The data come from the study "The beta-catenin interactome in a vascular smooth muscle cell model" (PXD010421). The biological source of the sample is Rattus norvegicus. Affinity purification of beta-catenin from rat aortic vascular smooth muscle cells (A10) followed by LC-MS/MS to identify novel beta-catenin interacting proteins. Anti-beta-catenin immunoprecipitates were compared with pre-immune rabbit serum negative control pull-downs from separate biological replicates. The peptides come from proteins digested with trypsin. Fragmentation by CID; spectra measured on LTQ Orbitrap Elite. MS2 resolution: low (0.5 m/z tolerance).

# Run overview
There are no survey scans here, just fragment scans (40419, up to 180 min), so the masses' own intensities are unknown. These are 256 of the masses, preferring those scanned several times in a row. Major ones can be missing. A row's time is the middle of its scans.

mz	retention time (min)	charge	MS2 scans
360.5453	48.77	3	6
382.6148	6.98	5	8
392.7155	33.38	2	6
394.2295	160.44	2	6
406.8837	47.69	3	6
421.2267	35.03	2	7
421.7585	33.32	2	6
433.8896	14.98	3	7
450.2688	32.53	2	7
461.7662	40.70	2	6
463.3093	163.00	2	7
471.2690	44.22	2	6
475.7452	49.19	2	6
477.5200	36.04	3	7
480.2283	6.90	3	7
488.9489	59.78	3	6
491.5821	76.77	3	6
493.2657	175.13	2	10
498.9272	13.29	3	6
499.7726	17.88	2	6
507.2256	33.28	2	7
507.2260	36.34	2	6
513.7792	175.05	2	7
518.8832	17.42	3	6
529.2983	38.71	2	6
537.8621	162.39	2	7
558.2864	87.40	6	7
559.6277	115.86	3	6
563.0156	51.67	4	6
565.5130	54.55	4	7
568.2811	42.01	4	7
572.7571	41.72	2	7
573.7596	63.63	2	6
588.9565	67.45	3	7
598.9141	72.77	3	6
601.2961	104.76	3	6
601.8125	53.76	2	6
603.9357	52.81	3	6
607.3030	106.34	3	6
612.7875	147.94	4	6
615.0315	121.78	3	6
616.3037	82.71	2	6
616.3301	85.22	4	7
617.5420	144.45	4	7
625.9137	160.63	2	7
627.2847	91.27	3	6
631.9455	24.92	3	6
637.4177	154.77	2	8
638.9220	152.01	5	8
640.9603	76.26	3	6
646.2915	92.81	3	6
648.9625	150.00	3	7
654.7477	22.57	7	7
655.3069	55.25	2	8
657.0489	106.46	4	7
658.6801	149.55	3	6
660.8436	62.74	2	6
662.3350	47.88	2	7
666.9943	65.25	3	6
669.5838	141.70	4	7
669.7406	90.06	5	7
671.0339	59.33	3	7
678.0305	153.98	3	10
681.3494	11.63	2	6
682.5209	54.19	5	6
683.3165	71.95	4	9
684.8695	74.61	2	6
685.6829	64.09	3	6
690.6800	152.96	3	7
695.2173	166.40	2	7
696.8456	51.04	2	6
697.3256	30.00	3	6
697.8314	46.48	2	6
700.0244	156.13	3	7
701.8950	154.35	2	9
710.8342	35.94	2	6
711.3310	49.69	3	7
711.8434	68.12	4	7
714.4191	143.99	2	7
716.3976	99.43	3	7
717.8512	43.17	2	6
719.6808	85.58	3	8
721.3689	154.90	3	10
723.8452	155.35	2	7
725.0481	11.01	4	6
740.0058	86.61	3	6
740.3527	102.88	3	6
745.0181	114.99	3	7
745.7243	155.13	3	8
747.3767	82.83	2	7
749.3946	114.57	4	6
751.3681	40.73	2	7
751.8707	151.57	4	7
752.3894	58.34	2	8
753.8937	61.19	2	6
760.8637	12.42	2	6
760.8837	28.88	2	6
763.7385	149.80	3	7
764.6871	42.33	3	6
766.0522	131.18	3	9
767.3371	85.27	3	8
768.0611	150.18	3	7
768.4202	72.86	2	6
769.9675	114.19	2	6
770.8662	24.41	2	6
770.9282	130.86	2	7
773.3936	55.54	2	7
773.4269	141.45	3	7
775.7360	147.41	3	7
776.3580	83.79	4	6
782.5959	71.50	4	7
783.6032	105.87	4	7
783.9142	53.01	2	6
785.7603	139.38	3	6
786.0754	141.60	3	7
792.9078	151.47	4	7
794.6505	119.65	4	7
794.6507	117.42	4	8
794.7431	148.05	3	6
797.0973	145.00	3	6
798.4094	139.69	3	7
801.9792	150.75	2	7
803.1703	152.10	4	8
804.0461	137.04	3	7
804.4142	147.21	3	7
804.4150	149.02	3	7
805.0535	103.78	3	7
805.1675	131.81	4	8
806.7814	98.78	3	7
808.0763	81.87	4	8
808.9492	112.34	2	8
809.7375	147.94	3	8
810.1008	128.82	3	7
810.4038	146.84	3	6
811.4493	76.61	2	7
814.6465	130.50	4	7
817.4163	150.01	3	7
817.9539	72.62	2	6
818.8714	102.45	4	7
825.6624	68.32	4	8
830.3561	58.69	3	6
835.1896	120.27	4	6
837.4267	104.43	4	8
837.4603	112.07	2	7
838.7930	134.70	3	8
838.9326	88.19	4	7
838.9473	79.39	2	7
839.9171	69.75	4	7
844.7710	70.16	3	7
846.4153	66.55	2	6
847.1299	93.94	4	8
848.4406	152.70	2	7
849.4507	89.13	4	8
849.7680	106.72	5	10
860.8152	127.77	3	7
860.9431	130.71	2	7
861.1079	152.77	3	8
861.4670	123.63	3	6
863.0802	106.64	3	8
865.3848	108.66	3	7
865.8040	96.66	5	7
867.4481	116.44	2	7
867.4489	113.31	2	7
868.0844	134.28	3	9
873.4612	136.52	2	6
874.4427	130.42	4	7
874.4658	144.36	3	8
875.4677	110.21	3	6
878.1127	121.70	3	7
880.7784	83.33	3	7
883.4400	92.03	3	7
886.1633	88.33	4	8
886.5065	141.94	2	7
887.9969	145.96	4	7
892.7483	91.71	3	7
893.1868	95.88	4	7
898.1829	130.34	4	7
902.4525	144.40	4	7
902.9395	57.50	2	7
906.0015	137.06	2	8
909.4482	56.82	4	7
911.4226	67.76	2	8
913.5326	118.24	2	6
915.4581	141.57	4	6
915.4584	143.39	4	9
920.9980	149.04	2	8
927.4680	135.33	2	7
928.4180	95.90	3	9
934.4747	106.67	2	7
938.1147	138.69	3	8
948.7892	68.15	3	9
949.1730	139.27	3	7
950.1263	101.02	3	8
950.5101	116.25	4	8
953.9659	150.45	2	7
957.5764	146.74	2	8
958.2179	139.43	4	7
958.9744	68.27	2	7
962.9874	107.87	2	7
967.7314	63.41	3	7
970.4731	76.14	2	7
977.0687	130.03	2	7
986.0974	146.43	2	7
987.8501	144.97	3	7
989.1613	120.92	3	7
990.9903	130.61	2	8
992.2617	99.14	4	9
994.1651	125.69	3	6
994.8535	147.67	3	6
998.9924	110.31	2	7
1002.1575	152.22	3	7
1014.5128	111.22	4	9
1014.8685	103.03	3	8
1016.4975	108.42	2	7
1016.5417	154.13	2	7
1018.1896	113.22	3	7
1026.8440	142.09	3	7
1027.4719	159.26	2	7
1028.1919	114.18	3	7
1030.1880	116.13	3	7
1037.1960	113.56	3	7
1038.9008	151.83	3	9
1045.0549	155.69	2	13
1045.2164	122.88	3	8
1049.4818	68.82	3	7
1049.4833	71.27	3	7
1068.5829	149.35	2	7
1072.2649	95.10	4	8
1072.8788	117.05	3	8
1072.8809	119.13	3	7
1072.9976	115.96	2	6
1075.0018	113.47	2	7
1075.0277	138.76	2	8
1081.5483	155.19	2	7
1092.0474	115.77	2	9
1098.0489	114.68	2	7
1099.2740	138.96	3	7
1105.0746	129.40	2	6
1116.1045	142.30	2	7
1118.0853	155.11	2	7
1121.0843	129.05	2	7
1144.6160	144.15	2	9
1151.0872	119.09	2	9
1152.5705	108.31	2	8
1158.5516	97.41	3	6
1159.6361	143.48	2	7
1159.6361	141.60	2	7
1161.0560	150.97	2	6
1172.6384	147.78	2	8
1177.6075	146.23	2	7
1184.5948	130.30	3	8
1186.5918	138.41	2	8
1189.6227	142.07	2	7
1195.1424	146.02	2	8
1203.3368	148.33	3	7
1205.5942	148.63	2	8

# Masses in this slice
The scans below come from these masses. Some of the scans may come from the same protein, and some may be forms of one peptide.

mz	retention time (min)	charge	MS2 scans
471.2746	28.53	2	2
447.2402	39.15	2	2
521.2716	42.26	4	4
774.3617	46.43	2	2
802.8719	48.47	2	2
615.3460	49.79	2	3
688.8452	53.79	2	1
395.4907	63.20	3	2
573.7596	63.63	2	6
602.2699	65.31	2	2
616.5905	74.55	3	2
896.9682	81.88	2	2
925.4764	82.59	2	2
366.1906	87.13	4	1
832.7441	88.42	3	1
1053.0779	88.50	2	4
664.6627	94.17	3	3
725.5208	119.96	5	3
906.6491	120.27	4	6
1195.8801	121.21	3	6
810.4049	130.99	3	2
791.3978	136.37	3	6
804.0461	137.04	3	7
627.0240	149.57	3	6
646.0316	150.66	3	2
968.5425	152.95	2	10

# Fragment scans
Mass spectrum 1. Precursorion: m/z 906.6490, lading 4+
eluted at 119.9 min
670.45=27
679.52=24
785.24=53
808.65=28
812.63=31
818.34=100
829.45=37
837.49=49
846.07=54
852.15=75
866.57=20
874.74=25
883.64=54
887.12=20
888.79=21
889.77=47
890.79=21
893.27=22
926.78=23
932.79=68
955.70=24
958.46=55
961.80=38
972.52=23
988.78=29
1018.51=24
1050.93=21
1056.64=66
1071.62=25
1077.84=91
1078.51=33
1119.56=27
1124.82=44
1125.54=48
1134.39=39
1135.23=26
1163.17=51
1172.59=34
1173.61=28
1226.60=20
Identified fragments: 829.45 is y7, 958.46 is y8, 1071.62 is y9, 1172.59 is y10, 1077.84 is y19^2, 1134.39 is y20^2, 679.52 is b12^2, 1226.60 is b22^2, 1173.61 is y10+i
Top candidate: HDSEQDNSDNNTIFVQGLGENVTIESVADYFK with a calcium ion in place of two protons (+37.947 Da) (unlocalised)
Confidence: uncertain
Protein: RNA-binding protein FUS (Fus, F7FDP3), if the peptide is right

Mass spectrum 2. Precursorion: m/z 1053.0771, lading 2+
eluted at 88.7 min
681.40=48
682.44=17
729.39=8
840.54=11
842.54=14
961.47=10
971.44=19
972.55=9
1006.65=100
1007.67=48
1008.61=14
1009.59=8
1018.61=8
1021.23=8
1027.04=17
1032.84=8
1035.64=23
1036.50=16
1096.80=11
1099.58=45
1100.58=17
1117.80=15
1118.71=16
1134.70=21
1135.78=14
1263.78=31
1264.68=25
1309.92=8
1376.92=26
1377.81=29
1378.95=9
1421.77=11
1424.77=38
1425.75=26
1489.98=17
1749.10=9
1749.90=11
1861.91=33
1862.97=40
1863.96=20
Identified fragments: 681.40 is y6, 1006.65 is y9, 1134.70 is y10, 1263.78 is y11, 1376.92 is y12, 1489.98 is y13, 729.39 is b7, 842.54 is b8, 971.44 is b9, 1099.58 is b10, 1309.92 is b12, 1424.77 is b13, 1861.91 is b17, 682.44 is y6+i, 972.55 is b9+i, 1007.67 is y9+i, 1100.58 is b10+i, 1135.78 is y10+i, 1264.68 is y11+i, 1425.75 is b13+i, 1862.97 is b17+i
Top candidate: ITSEGQILEQPLDPNLIPK
Confidence: secure
Protein: Coiled-coil domain-containing protein 80 (Ccdc80, Q6QD51)

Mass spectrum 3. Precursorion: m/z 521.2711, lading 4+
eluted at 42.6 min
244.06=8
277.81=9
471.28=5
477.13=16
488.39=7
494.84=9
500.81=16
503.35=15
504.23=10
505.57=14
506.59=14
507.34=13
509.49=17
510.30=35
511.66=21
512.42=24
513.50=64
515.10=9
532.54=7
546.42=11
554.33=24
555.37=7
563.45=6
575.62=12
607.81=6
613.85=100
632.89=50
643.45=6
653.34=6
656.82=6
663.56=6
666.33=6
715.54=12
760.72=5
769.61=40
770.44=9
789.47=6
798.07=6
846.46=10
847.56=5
Identified fragments: nothing assigned
Top candidate: no peptide assigned

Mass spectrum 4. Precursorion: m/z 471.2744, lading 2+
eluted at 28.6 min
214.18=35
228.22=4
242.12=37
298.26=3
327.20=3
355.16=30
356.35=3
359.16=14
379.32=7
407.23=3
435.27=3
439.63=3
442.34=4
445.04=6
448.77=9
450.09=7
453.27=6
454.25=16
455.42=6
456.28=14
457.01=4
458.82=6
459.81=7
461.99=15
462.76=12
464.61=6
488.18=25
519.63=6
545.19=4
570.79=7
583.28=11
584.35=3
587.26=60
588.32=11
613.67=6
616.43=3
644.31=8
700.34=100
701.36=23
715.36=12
Identified fragments: 359.16 is y3, 488.18 is y4, 587.26 is y5, 700.34 is y6, 407.23 is y7^2, 242.12 is b2, 355.16 is b3, 454.25 is b4, 583.28 is b5, 214.18 is a2, 327.20 is a3, 461.99 is prec-H2O^2, 356.35 is b3+i, 455.42 is b4+i, 584.35 is b5+i, 588.32 is y5+i, 701.36 is y6+i
Top candidate: (cam)-ALIVEPSR
Confidence: favoured
Protein: ATP-dependent RNA helicase DDX1 (Ddx1, Q641Y8), if the peptide is right

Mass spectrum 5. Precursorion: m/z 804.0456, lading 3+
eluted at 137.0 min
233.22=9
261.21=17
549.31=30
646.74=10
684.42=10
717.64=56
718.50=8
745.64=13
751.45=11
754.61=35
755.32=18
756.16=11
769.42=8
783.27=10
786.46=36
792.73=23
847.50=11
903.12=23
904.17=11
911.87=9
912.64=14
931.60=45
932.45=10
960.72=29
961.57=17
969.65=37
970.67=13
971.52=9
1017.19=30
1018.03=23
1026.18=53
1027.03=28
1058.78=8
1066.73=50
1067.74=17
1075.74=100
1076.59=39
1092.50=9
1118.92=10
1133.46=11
Identified fragments: nothing assigned
Top candidate: no peptide assigned

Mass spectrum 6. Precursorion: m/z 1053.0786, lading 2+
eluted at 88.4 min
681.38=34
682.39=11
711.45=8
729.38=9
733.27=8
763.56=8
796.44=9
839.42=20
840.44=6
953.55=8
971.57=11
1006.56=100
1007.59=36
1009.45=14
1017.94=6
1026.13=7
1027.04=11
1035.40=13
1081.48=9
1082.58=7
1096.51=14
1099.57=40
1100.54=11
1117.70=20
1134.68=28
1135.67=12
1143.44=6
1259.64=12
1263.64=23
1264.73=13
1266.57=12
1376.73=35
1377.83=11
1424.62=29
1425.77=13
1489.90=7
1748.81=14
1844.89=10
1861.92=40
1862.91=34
Same precursor as scan 2 and at about the same time. The peaks in common include scan 2's b13, b17, y6, y9, y10, y11, y12 and y13.
Identified fragments: 681.38 is y6, 796.44 is y7, 1006.56 is y9, 1134.68 is y10, 1263.64 is y11, 1376.73 is y12, 1489.90 is y13, 729.38 is b7, 971.57 is b9, 1099.57 is b10, 1424.62 is b13, 1748.81 is b16, 1861.92 is b17, 711.45 is b7-H2O, 953.55 is b9-H2O, 1081.48 is b10-H2O, 1844.89 is b17-NH3, 682.39 is y6+i, 1007.59 is y9+i, 1100.54 is b10+i, 1135.67 is y10+i, 1264.73 is y11+i, 1377.83 is y12+i, 1425.77 is b13+i, 1862.91 is b17+i
Top candidate: ITSEGQILEQPLDPNLIPK
Confidence: secure
Protein: Coiled-coil domain-containing protein 80 (Ccdc80, Q6QD51)

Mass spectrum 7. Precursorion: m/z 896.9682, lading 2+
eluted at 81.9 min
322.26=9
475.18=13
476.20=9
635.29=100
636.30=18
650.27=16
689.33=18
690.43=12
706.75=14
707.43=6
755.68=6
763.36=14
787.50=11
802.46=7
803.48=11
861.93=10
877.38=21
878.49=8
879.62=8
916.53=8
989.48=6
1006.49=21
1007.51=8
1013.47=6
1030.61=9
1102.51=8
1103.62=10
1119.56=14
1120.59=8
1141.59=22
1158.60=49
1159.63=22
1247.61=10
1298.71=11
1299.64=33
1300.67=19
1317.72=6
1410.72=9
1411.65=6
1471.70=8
Identified fragments: 322.26 is y2, 635.29 is y5, 763.36 is y6, 877.38 is y7, 1006.49 is y8, 1119.56 is y9, 1247.61 is y10, 1410.72 is y11, 755.68 is y12^2, 787.50 is b7, 916.53 is b8, 1030.61 is b9, 1158.60 is b10, 1471.70 is b13, 989.48 is y8-NH3, 1102.51 is y9-NH3, 1013.47 is b9-NH3, 1141.59 is b10-NH3, 636.30 is y5+i, 878.49 is y7+i, 1007.51 is y8+i, 1120.59 is y9+i, 1159.63 is b10+i, 1411.65 is y11+i
Top candidate: GLIVYQLENQPSEFR
Confidence: secure
Protein: mRNA export factor (Rae1, Q3SWS8)

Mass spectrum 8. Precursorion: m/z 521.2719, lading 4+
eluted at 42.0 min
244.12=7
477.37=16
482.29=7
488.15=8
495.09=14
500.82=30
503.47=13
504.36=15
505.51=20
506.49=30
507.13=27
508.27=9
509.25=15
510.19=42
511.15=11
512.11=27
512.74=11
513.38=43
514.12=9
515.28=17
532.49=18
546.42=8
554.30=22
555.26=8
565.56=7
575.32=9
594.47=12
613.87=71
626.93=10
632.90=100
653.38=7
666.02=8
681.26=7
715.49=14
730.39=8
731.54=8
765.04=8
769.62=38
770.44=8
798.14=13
Identified fragments: 244.12 is y2, 554.30 is y5, 653.38 is y6, 495.09 is y9^2, 798.14 is y14^2, 532.49 is y14^3, 565.56 is y15^3, 594.47 is y16^3, 632.90 is y17^3, 488.15 is b5, 666.02 is b12^2, 715.49 is b13^2, 477.37 is b13^3, 765.04 is b14^2, 613.87 is b17^3, 555.26 is y5+i
Top candidate: GEDSVPDTVH(cam)HVVVPVNPK
Confidence: outside chance
Also possible: GEDSVPDTVHH(cam)VVVPVNPK (outside chance); GEDSVPD(cam)TVHHVVVPVNPK (outside chance); (cam)-GEDSVPDTVHHVVVPVNPK (outside chance)
Localization is not certain.
Protein: ATP-dependent RNA helicase DDX1 (Ddx1, Q641Y8), if the peptide is right

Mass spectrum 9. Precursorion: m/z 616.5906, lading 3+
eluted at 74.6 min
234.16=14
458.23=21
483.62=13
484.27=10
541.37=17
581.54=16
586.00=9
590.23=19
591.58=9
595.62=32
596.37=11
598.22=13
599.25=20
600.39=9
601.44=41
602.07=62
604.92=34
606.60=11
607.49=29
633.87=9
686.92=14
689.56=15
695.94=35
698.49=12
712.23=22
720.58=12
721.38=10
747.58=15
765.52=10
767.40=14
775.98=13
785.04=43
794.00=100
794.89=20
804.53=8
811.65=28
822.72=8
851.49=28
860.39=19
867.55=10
Identified fragments: 483.62 is y10^2, 541.37 is y11^2, 794.00 is b15^2, 851.49 is b16^2, 590.23 is y6-H2O, 785.04 is b15-H2O^2, 767.40 is b6 or y15^2
Top candidate: (cam)-QEPPEEDSPSSSAGMDK
Confidence: outside chance
Also possible: QEPPEE(cam)DSPSSSAGMDK (outside chance); QEPPE(cam)EDSPSSSAGMDK (outside chance)
Localization is not certain.
Protein: Fos-related antigen 2 (Fosl2, P51145), if the peptide is right

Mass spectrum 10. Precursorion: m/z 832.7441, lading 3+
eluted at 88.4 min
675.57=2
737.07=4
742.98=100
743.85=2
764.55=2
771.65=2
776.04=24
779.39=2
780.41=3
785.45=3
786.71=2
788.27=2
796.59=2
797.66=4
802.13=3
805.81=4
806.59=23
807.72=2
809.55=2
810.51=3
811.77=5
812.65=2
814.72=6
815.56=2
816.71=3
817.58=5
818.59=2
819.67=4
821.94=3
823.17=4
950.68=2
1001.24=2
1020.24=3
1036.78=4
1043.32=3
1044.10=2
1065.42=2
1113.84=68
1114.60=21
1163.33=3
Identified fragments: nothing assigned
Top candidate: unknown

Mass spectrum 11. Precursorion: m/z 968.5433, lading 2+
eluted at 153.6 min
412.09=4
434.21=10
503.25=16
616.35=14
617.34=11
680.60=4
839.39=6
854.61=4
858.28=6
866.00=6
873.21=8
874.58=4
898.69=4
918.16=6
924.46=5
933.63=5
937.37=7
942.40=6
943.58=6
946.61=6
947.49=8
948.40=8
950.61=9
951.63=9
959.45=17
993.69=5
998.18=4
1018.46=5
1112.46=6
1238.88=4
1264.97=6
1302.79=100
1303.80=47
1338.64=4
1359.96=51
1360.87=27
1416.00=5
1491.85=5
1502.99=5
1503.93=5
Identified fragments: 993.69 is y8, 1302.79 is y11, 1416.00 is y12, 1502.99 is y13, 434.21 is b4, 943.58 is b9, 503.25 is b5-H2O, 616.35 is b6-H2O, 959.45 is prec-H2O^2, 1303.80 is y11+i, 1503.93 is y13+i
Top candidate: (cam)-TGAFSIPVIQIVYETLK
Confidence: outside chance
Protein: ATP-dependent RNA helicase DDX1 (Ddx1, Q641Y8), if the peptide is right

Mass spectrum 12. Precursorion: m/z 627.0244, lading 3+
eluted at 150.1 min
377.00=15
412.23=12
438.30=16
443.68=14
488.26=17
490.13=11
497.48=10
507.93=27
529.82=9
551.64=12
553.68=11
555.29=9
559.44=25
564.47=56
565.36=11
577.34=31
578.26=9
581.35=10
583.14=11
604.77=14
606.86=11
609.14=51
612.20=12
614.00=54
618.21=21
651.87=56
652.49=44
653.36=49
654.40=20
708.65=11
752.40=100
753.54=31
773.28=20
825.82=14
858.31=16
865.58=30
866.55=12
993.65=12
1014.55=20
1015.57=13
Identified fragments: 490.13 is y4, 653.36 is y5, 752.40 is y6, 865.58 is y7, 993.65 is y8, 497.48 is y8^2, 553.68 is y9^2, 651.87 is y11^2, 708.65 is y12^2, 825.82 is y14^2, 577.34 is b6, 773.28 is b8, 443.68 is b9^2, 1014.55 is b10, 507.93 is b10^2, 564.47 is b11^2, 614.00 is b12^2, 555.29 is b11-H2O^2, 377.00 is b4 or y6^2, 578.26 is b6+i, 654.40 is y5+i, 753.54 is y6+i, 866.55 is y7+i, 1015.57 is b10+i
Top candidate: TGAFSIPVIQIVYETLK
Confidence: secure
Protein: ATP-dependent RNA helicase DDX1 (Ddx1, Q641Y8)

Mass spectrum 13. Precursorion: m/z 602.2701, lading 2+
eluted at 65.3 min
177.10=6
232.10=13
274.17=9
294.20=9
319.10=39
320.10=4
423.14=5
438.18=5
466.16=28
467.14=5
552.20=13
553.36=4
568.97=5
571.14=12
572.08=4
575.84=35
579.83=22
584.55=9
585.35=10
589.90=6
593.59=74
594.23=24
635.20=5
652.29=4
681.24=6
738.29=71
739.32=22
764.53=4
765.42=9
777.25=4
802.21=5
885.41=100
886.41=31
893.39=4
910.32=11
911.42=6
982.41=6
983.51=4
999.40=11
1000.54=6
Identified fragments: 294.20 is y2, 423.14 is y3, 552.20 is y4, 681.24 is y5, 738.29 is y6, 885.41 is y7, 999.40 is y8, 319.10 is b2, 466.16 is b3, 652.29 is b5, 910.32 is b7, 982.41 is y8-NH3, 635.20 is b5-NH3, 893.39 is b7-NH3, 177.10 is a1, 438.18 is a3, 593.59 is prec-H2O^2, 594.23 is prec-NH3^2, 467.14 is b3+i, 553.36 is y4+i, 739.32 is y6+i, 886.41 is y7+i, 911.42 is b7+i, 983.51 is y8-NH3+i, 1000.54 is y8+i
Top candidate: (cam)-FNFGEEEFK
Confidence: probable
Protein: ATP-dependent RNA helicase DDX1 (Ddx1, Q641Y8)

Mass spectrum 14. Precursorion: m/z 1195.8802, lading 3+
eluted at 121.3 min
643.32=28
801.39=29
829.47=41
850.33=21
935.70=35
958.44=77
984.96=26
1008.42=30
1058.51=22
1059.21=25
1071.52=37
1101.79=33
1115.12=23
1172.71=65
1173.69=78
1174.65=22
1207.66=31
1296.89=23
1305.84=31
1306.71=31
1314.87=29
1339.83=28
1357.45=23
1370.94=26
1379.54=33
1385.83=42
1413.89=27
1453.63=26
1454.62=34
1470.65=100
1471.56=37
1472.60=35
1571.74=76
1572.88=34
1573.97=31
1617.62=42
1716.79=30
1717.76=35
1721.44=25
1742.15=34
Identified fragments: 643.32 is y5, 829.47 is y7, 958.44 is y8, 1071.52 is y9, 1172.71 is y10, 1385.83 is y12, 1571.74 is y14, 1742.15 is y16, 935.70 is y17^2, 984.96 is y18^2, 1058.51 is y19^2, 1115.12 is y20^2, 1357.45 is b12, 1470.65 is b13, 1617.62 is b14, 1716.79 is b15, 1008.42 is b18^2, 1207.66 is b22^2, 1314.87 is b24^2, 1379.54 is b25^2, 1453.63 is b13-NH3, 1305.84 is b24-H2O^2, 1413.89 is b26-H2O^2, 1471.56 is b13+i, 1572.88 is y14+i, 1717.76 is b15+i
Top candidate: HDSEQDNSDNNTIFVQGLGENVTIESVADYFK
Confidence: probable
Protein: RNA-binding protein FUS (Fus, F7FDP3)

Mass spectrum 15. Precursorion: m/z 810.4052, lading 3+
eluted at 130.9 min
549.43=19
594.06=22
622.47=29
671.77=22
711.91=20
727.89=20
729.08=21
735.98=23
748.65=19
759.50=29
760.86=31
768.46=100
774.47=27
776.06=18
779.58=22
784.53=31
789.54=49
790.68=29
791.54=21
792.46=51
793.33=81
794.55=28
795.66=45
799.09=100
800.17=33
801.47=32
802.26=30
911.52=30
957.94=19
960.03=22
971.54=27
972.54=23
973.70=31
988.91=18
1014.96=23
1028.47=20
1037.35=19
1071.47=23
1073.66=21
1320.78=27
Identified fragments: 549.43 is y4, 971.54 is y8, 594.06 is y10^2, 793.33 is y14^2, 774.47 is b6, 622.47 is b11^2, 1014.96 is b18^2, 1071.47 is b19^2
Top candidate: (cam)-FLVLDEADGLLSQGYSDFINR
Confidence: outside chance
Also possible: FLVLDEADGLLSQGYSD(cam)FINR (outside chance)
Localization is not certain.
Protein: ATP-dependent RNA helicase DDX1 (Ddx1, Q641Y8), if the peptide is right

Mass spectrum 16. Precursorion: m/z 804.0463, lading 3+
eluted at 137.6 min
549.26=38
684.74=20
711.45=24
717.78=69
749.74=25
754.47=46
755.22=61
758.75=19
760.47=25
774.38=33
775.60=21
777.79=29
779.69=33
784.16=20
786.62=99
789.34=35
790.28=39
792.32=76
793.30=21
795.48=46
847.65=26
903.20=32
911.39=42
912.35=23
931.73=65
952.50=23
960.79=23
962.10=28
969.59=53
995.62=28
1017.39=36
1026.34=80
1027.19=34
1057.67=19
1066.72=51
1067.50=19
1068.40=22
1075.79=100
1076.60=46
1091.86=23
Identified fragments: 549.26 is y4, 789.34 is y6, 952.50 is y7, 754.47 is y13^2, 847.65 is y15^2, 969.59 is y17^2, 1026.34 is y18^2, 1075.79 is y19^2, 931.73 is b17^2, 760.47 is a7
Top candidate: FLVLDEADGLLSQGYSDFINR plus a calcium ion in place of two protons (+37.947 Da), site not determined
Confidence: probable
Protein: ATP-dependent RNA helicase DDX1 (Ddx1, Q641Y8)

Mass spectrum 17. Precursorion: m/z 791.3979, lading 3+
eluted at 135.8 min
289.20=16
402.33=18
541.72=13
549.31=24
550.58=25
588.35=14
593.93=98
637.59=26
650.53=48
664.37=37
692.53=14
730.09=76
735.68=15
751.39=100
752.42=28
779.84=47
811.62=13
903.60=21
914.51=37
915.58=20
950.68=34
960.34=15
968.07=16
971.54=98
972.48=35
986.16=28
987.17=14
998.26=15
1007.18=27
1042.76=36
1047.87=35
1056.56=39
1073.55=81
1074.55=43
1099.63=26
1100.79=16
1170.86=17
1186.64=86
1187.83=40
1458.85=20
Against scan 16, the neutral mass is about 37.95 Da lighter. Shared peaks include scan 16's y4. Shifted by that mass, divided by the ion's charge: that scan's y6 to 751.39, y7 to 914.51, y13^2 to 735.68, y17^2 to 950.68, y18^2 to 1007.18.
Identified fragments: 289.20 is y2, 402.33 is y3, 549.31 is y4, 664.37 is y5, 751.39 is y6, 914.51 is y7, 971.54 is y8, 550.58 is y9^2, 650.53 is y11^2, 735.68 is y13^2, 950.68 is y17^2, 1007.18 is y18^2, 1056.56 is y19^2, 588.35 is b5, 1073.55 is b10, 637.59 is b12^2, 1458.85 is b14, 730.09 is b14^2, 811.62 is b15^2, 986.16 is b18^2, 1042.76 is b19^2, 998.26 is y18-H2O^2, 692.53 is b13-H2O^2, 593.93 is y10^2 or b11^2, 903.60 is b17-H2O^2 or b8, 1099.63 is y9 or b20^2, 1186.64 is b11 or y10, 752.42 is y6+i, 915.58 is y7+i, 972.48 is y8+i, 1074.55 is b10+i
Top candidate: FLVLDEADGLLSQGYSDFINR
Confidence: secure
Protein: ATP-dependent RNA helicase DDX1 (Ddx1, Q641Y8)

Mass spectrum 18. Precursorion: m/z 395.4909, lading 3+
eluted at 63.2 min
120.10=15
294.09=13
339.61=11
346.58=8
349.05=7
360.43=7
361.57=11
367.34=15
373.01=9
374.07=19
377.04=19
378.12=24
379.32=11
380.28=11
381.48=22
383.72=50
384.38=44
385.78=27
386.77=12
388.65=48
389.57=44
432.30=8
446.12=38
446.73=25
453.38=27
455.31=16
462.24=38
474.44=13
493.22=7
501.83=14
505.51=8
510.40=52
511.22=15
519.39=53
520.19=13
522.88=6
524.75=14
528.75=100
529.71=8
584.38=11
Identified fragments: 294.09 is y2, 360.43 is y5^2, 388.65 is y6^2, 462.24 is y7^2, 519.39 is y8^2, 446.12 is b7^2, 120.10 is imm F
Top candidate: FNFGEEEFK, carrying a calcium ion in place of two protons (+37.947 Da) at an undetermined site
Confidence: probable
Protein: ATP-dependent RNA helicase DDX1 (Ddx1, Q641Y8)

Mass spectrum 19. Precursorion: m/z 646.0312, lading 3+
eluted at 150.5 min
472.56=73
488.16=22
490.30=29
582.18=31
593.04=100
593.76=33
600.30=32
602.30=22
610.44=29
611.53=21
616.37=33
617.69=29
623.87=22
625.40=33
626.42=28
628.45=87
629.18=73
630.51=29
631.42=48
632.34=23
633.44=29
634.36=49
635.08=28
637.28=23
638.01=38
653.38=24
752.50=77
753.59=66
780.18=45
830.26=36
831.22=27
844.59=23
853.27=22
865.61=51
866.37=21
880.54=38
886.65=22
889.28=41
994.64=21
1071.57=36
Identified fragments: nothing assigned
Top candidate: unidentified

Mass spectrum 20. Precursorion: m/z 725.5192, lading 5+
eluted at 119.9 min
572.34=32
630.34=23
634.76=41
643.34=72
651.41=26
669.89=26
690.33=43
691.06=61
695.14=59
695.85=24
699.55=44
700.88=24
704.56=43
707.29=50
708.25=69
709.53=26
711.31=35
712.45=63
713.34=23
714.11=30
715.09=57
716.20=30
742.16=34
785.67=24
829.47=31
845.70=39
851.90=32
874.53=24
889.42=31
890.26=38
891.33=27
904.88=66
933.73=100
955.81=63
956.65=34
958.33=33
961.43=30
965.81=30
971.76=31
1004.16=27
Identified fragments: 572.34 is y4, 643.34 is y5, 829.47 is y7, 958.33 is y8, 1004.16 is y18^2
Top candidate: HDSEQDNSDNNTIFVQGLGENVTIESVADYFK and a calcium ion in place of two protons (+37.947 Da), position not fixed by the fragments
Confidence: uncertain
Protein: RNA-binding protein FUS (Fus, F7FDP3), if the peptide is right

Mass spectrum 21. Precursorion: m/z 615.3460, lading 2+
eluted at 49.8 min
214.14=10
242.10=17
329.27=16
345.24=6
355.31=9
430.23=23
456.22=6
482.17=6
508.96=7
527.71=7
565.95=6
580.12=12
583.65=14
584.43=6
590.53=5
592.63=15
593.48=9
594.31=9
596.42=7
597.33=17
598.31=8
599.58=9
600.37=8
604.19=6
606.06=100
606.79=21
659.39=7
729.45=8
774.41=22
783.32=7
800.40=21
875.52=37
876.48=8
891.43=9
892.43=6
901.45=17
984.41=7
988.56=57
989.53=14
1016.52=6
Identified fragments: 345.24 is y3, 659.39 is y6, 774.41 is y7, 875.52 is y8, 988.56 is y9, 242.10 is b2, 355.31 is b3, 456.22 is b4, 984.41 is b9, 214.14 is a2, 606.06 is prec-H2O^2, 876.48 is y8+i, 989.53 is y9+i
Top candidate: (cam)-IALTDNSLVAR
Confidence: favoured
Protein: Large ribosomal subunit protein uL30 (Rpl7, P05426), if the peptide is right

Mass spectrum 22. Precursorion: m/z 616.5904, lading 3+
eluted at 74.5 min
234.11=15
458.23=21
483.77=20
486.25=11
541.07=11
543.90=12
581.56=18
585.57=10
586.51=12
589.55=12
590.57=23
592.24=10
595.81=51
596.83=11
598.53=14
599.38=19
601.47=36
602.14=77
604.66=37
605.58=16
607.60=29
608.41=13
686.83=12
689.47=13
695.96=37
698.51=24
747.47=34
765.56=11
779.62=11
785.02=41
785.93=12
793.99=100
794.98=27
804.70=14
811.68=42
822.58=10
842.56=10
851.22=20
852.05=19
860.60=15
Identified fragments: 483.77 is y10^2, 793.99 is b15^2, 851.22 is b16^2, 785.02 is b15-H2O^2, 842.56 is b16-H2O^2
Top candidate: (cam)-QEPPEEDSPSSSAGMDK
Confidence: outside chance
Also possible: QEPPE(cam)EDSPSSSAGMDK (outside chance); QEPPEE(cam)DSPSSSAGMDK (outside chance)
Localization is not certain.
Protein: Fos-related antigen 2 (Fosl2, P51145), if the peptide is right

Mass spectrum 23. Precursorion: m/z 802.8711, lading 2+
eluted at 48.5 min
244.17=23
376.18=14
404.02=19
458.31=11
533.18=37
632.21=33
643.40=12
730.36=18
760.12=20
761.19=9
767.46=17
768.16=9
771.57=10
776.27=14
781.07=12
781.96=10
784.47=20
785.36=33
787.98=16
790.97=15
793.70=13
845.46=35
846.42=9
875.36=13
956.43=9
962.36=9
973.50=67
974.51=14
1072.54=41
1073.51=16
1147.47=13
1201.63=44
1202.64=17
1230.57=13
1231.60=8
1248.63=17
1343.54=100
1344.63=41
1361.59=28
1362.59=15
Identified fragments: 244.17 is y2, 458.31 is y4, 643.40 is y6, 730.36 is y7, 845.46 is y8, 973.50 is y9, 1072.54 is y10, 1201.63 is y11, 404.02 is b2, 533.18 is b3, 632.21 is b4, 875.36 is b6, 962.36 is b7, 1147.47 is b9, 1248.63 is b10, 1361.59 is b11, 956.43 is y9-NH3, 1230.57 is b10-H2O, 1343.54 is b11-H2O, 376.18 is a2, 793.70 is prec-H2O^2, 846.42 is y8+i, 974.51 is y9+i, 1073.51 is y10+i, 1202.64 is y11+i, 1231.60 is b10-H2O+i, 1344.63 is b11-H2O+i, 1362.59 is b11+i
Top candidate: (cam)-C(cam)WEVQDSGQTIPK
Confidence: favoured
Protein: mRNA export factor (Rae1, Q3SWS8), if the peptide is right

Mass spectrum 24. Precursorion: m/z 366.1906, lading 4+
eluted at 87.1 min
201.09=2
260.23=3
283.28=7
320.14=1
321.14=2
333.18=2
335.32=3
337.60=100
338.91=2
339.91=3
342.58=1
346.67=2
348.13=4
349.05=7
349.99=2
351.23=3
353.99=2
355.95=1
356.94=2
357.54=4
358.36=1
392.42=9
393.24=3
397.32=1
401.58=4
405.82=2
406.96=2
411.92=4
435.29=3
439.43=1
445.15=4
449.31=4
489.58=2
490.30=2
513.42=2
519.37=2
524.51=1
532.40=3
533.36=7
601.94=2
Identified fragments: 260.23 is y2, 339.91 is y6^2, 532.40 is y9^2, 392.42 is b7^2
Top candidate: DLGLAFEIPAHIK with a calcium ion in place of two protons (+37.947 Da) (unlocalised)
Confidence: uncertain
Protein: ATP-dependent RNA helicase DDX1 (Ddx1, Q641Y8), if the peptide is right

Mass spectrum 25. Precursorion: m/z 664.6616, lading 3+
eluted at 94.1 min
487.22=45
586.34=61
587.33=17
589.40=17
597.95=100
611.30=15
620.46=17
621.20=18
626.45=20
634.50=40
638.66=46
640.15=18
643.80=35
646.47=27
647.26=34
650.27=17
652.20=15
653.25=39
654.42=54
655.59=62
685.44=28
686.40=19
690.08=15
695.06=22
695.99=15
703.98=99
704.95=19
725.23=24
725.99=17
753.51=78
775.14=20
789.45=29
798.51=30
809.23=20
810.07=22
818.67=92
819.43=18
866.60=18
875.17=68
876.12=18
Identified fragments: 487.22 is y5, 586.34 is y6, 685.44 is y7, 798.51 is y8, 775.14 is y15^2, 818.67 is y16^2, 875.17 is y17^2, 597.95 is b11^2, 654.42 is b12^2, 703.98 is b13^2, 753.51 is b14^2, 587.33 is y6+i
Top candidate: DQLSVLDNGVDIVVGTPGR and a calcium ion in place of two protons (+37.947 Da), position not fixed by the fragments
Confidence: probable
Protein: ATP-dependent RNA helicase DDX1 (Ddx1, Q641Y8)

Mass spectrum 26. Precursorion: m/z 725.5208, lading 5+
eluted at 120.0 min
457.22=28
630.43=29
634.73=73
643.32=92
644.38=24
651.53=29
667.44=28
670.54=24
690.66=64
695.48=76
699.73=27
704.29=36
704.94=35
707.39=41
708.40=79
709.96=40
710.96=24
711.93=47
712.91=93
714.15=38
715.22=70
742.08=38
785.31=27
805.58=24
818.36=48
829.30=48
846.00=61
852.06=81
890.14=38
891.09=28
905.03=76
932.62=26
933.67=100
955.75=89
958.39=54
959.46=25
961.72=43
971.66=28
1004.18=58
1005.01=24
Identified fragments: 457.22 is y3, 643.32 is y5, 742.08 is y6, 829.30 is y7, 958.39 is y8, 805.58 is y14^2, 890.14 is y16^2, 1004.18 is y18^2, 644.38 is y5+i, 959.46 is y8+i
Top candidate: HDSEQDNSDNNTIFVQGLGENVTIESVADYFK with a calcium ion in place of two protons (+37.947 Da); the site is not settled
Confidence: uncertain
Protein: RNA-binding protein FUS (Fus, F7FDP3), if the peptide is right

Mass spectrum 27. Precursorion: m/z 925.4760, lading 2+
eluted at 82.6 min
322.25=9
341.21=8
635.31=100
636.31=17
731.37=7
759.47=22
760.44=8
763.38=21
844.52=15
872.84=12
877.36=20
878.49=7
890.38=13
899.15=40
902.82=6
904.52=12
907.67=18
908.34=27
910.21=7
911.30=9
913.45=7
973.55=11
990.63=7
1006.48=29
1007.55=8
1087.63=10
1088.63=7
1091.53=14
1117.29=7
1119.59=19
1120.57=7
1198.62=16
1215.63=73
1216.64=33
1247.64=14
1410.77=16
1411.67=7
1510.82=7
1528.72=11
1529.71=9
Relative to scan 7, this peptide measures about 57.02 Da heavier. The peaks in common include scan 7's y2, y5, y6, y7, y8, y9, y10 and y11. Moved by the same mass: scan 7's b7 to 844.52, b8 to 973.55, b9 to 1087.63, b10 to 1215.63, b13 to 1528.72.
Identified fragments: 322.25 is y2, 635.31 is y5, 763.38 is y6, 877.36 is y7, 1006.48 is y8, 1119.59 is y9, 1247.64 is y10, 1410.77 is y11, 341.21 is b3, 731.37 is b6, 844.52 is b7, 973.55 is b8, 1087.63 is b9, 1215.63 is b10, 1528.72 is b13, 1198.62 is b10-NH3, 1510.82 is b13-H2O, 636.31 is y5+i, 878.49 is y7+i, 1007.55 is y8+i, 1088.63 is b9+i, 1120.57 is y9+i, 1216.64 is b10+i, 1411.67 is y11+i, 1529.71 is b13+i
Top candidate: (cam)-GLIVYQLENQPSEFR
Confidence: favoured
Protein: mRNA export factor (Rae1, Q3SWS8), if the peptide is right

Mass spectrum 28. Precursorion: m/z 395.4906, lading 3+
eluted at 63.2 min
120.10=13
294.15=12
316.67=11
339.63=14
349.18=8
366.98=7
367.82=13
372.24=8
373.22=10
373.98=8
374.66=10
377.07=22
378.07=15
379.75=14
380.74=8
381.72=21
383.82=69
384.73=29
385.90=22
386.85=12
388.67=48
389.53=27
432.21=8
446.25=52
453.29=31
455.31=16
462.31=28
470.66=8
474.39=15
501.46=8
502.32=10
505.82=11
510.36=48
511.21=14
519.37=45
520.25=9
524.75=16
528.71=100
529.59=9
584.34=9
Same precursor as scan 18 and at about the same time. A modification may sit on another residue here, which would move the fragments between the two sites. The peaks in common include scan 18's b7^2, y2, y6^2, y7^2 and y8^2.
Identified fragments: 294.15 is y2, 388.67 is y6^2, 462.31 is y7^2, 519.37 is y8^2, 446.25 is b7^2, 120.10 is imm F
Top candidate: FNFGEEEFK, carrying a calcium ion in place of two protons (+37.947 Da) at an undetermined site
Confidence: probable
Protein: ATP-dependent RNA helicase DDX1 (Ddx1, Q641Y8)

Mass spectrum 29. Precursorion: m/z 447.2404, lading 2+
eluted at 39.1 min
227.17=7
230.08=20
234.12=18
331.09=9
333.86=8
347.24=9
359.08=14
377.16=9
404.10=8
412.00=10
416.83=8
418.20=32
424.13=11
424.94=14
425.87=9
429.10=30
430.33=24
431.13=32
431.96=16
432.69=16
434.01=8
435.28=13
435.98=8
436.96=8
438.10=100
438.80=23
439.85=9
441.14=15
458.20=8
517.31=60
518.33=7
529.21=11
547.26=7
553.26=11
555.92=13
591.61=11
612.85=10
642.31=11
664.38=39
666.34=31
Identified fragments: 234.12 is y2, 347.24 is y3, 418.20 is y4, 517.31 is y5, 664.38 is y6, 230.08 is b2, 377.16 is b3, 547.26 is b5, 359.08 is b3-H2O, 458.20 is b4-H2O, 529.21 is b5-H2O, 642.31 is b6-H2O, 438.10 is prec-H2O^2, 518.33 is y5+i
Top candidate: D(cam)GFVALSK
Confidence: outside chance
Also possible: (cam)-DGFVALSK (outside chance)
Localization is not certain.
Protein: ATP-dependent RNA helicase DDX1 (Ddx1, Q641Y8), if the peptide is right

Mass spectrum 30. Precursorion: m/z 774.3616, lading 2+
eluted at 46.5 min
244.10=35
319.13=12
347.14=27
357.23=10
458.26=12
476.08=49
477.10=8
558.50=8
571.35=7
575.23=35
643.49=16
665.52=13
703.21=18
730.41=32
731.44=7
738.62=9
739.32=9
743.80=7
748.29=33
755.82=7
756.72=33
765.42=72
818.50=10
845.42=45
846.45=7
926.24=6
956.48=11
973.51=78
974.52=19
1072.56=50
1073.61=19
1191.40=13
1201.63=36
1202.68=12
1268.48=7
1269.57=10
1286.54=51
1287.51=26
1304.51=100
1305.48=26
Identified fragments: 244.10 is y2, 357.23 is y3, 458.26 is y4, 643.49 is y6, 730.41 is y7, 845.42 is y8, 973.51 is y9, 1072.56 is y10, 1201.63 is y11, 347.14 is b2, 476.08 is b3, 575.23 is b4, 703.21 is b5, 818.50 is b6, 1191.40 is b10, 1304.51 is b11, 956.48 is y9-NH3, 1286.54 is b11-H2O, 319.13 is a2, 765.42 is prec-H2O^2, 477.10 is b3+i, 731.44 is y7+i, 846.45 is y8+i, 974.52 is y9+i, 1073.61 is y10+i, 1202.68 is y11+i, 1305.48 is b11+i
Top candidate: C(cam)WEVQDSGQTIPK
Confidence: secure
Protein: mRNA export factor (Rae1, Q3SWS8)

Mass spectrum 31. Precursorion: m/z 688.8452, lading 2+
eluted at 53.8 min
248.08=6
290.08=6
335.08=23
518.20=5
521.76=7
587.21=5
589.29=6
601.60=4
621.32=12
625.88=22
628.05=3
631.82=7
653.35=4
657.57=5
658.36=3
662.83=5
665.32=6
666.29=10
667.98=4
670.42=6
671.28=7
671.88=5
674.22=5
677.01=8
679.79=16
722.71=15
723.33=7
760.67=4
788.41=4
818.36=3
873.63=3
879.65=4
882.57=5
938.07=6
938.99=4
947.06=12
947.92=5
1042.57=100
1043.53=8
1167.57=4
Identified fragments: 518.20 is y4, 589.29 is y5, 1042.57 is y9, 521.76 is y9^2, 335.08 is b2, 788.41 is b6, 679.79 is prec-H2O^2, 1043.53 is y9+i
Top candidate: (cam)-YNPENLATLER
Confidence: outside chance
Protein: Eukaryotic translation initiation factor 3 subunit K (Eif3k, A0A8I6AIB7), if the peptide is right

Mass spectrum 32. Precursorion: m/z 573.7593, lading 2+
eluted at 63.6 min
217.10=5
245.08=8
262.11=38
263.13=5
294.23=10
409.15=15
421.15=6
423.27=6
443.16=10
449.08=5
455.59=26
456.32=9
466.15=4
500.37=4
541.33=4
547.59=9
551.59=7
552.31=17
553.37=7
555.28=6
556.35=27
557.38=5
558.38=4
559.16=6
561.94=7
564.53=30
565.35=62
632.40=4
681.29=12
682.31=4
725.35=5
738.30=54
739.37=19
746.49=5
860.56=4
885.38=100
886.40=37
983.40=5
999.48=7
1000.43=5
Relative to scan 13, this peptide measures about 57.02 Da lighter. Recurring here: that scan's y2, y3, y4, y5, y6, y7 and y8. Moved by the same mass: that scan's b2 to 262.11, b3 to 409.15.
Identified fragments: 294.23 is y2, 423.27 is y3, 552.31 is y4, 681.29 is y5, 738.30 is y6, 885.38 is y7, 443.16 is y7^2, 999.48 is y8, 500.37 is y8^2, 262.11 is b2, 409.15 is b3, 466.15 is b4, 1000.43 is b8, 245.08 is b2-NH3, 449.08 is b4-NH3, 983.40 is b8-NH3, 564.53 is prec-H2O^2, 553.37 is y4+i, 682.31 is y5+i, 739.37 is y6+i, 886.40 is y7+i
Top candidate: FNFGEEEFK
Confidence: secure
Protein: ATP-dependent RNA helicase DDX1 (Ddx1, Q641Y8)

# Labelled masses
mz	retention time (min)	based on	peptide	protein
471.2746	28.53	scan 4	(cam)-ALIVEPSR (uncertain)	Ddx1, if the peptide is right
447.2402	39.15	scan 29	D(cam)GFVALSK (only a guess)	Ddx1, if the peptide is right
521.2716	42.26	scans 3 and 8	GEDSVPDTVH(cam)HVVVPVNPK (only a guess)	Ddx1, if the peptide is right
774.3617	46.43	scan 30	C(cam)WEVQDSGQTIPK	Rae1
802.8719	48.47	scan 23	(cam)-C(cam)WEVQDSGQTIPK (uncertain)	Rae1, if the peptide is right
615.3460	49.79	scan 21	(cam)-IALTDNSLVAR (uncertain)	Rpl7, if the peptide is right
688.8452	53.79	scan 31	(cam)-YNPENLATLER (only a guess)	Eif3k, if the peptide is right
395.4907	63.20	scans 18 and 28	FNFGEEEFK and a calcium ion in place of two protons (+37.947 Da), position not fixed by the fragments	Ddx1
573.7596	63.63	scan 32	FNFGEEEFK	Ddx1
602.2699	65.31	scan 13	(cam)-FNFGEEEFK	Ddx1
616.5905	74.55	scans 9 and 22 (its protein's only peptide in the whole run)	(cam)-QEPPEEDSPSSSAGMDK (only a guess)	Fosl2, if the peptide is right (rests on one peptide)
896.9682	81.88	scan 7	GLIVYQLENQPSEFR	Rae1
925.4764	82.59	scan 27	(cam)-GLIVYQLENQPSEFR (uncertain)	Rae1, if the peptide is right
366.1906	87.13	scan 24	DLGLAFEIPAHIK and a calcium ion in place of two protons (+37.947 Da), position not fixed by the fragments (only a guess)	Ddx1, if the peptide is right
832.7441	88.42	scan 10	unlabelled	-
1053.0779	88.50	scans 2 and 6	ITSEGQILEQPLDPNLIPK	Ccdc80
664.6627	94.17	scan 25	DQLSVLDNGVDIVVGTPGR with a calcium ion in place of two protons (+37.947 Da); the site is not settled	Ddx1
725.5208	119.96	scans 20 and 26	HDSEQDNSDNNTIFVQGLGENVTIESVADYFK with a calcium ion in place of two protons (+37.947 Da) (unlocalised) (only a guess)	Fus, if the peptide is right
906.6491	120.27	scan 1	HDSEQDNSDNNTIFVQGLGENVTIESVADYFK, carrying a calcium ion in place of two protons (+37.947 Da) at an undetermined site (only a guess)	Fus, if the peptide is right
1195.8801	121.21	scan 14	HDSEQDNSDNNTIFVQGLGENVTIESVADYFK	Fus
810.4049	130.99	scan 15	(cam)-FLVLDEADGLLSQGYSDFINR (only a guess)	Ddx1, if the peptide is right
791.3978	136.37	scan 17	FLVLDEADGLLSQGYSDFINR	Ddx1
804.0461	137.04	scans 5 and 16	FLVLDEADGLLSQGYSDFINR with a calcium ion in place of two protons (+37.947 Da); the site is not settled	Ddx1
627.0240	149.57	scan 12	TGAFSIPVIQIVYETLK	Ddx1
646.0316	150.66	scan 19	unlabelled	-
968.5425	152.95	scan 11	(cam)-TGAFSIPVIQIVYETLK (only a guess)	Ddx1, if the peptide is right

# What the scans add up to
- Scans 7 and 30: 2 peptides of mRNA export factor (Rae1, Q3SWS8). These scans cover residues 68-80 and 191-205 of its 368 residues. Scans 23 and 27 may belong here too.
- Scans 12, 13, 16, 17, 18, 25, 28 and 32: 4 peptides of ATP-dependent RNA helicase DDX1 (Ddx1, Q641Y8). These scans cover residues 53-69, 240-248, 331-349 and 366-386 of its 740 residues. Scans 4, 8, 11, 15, 24 and 29 may belong here too.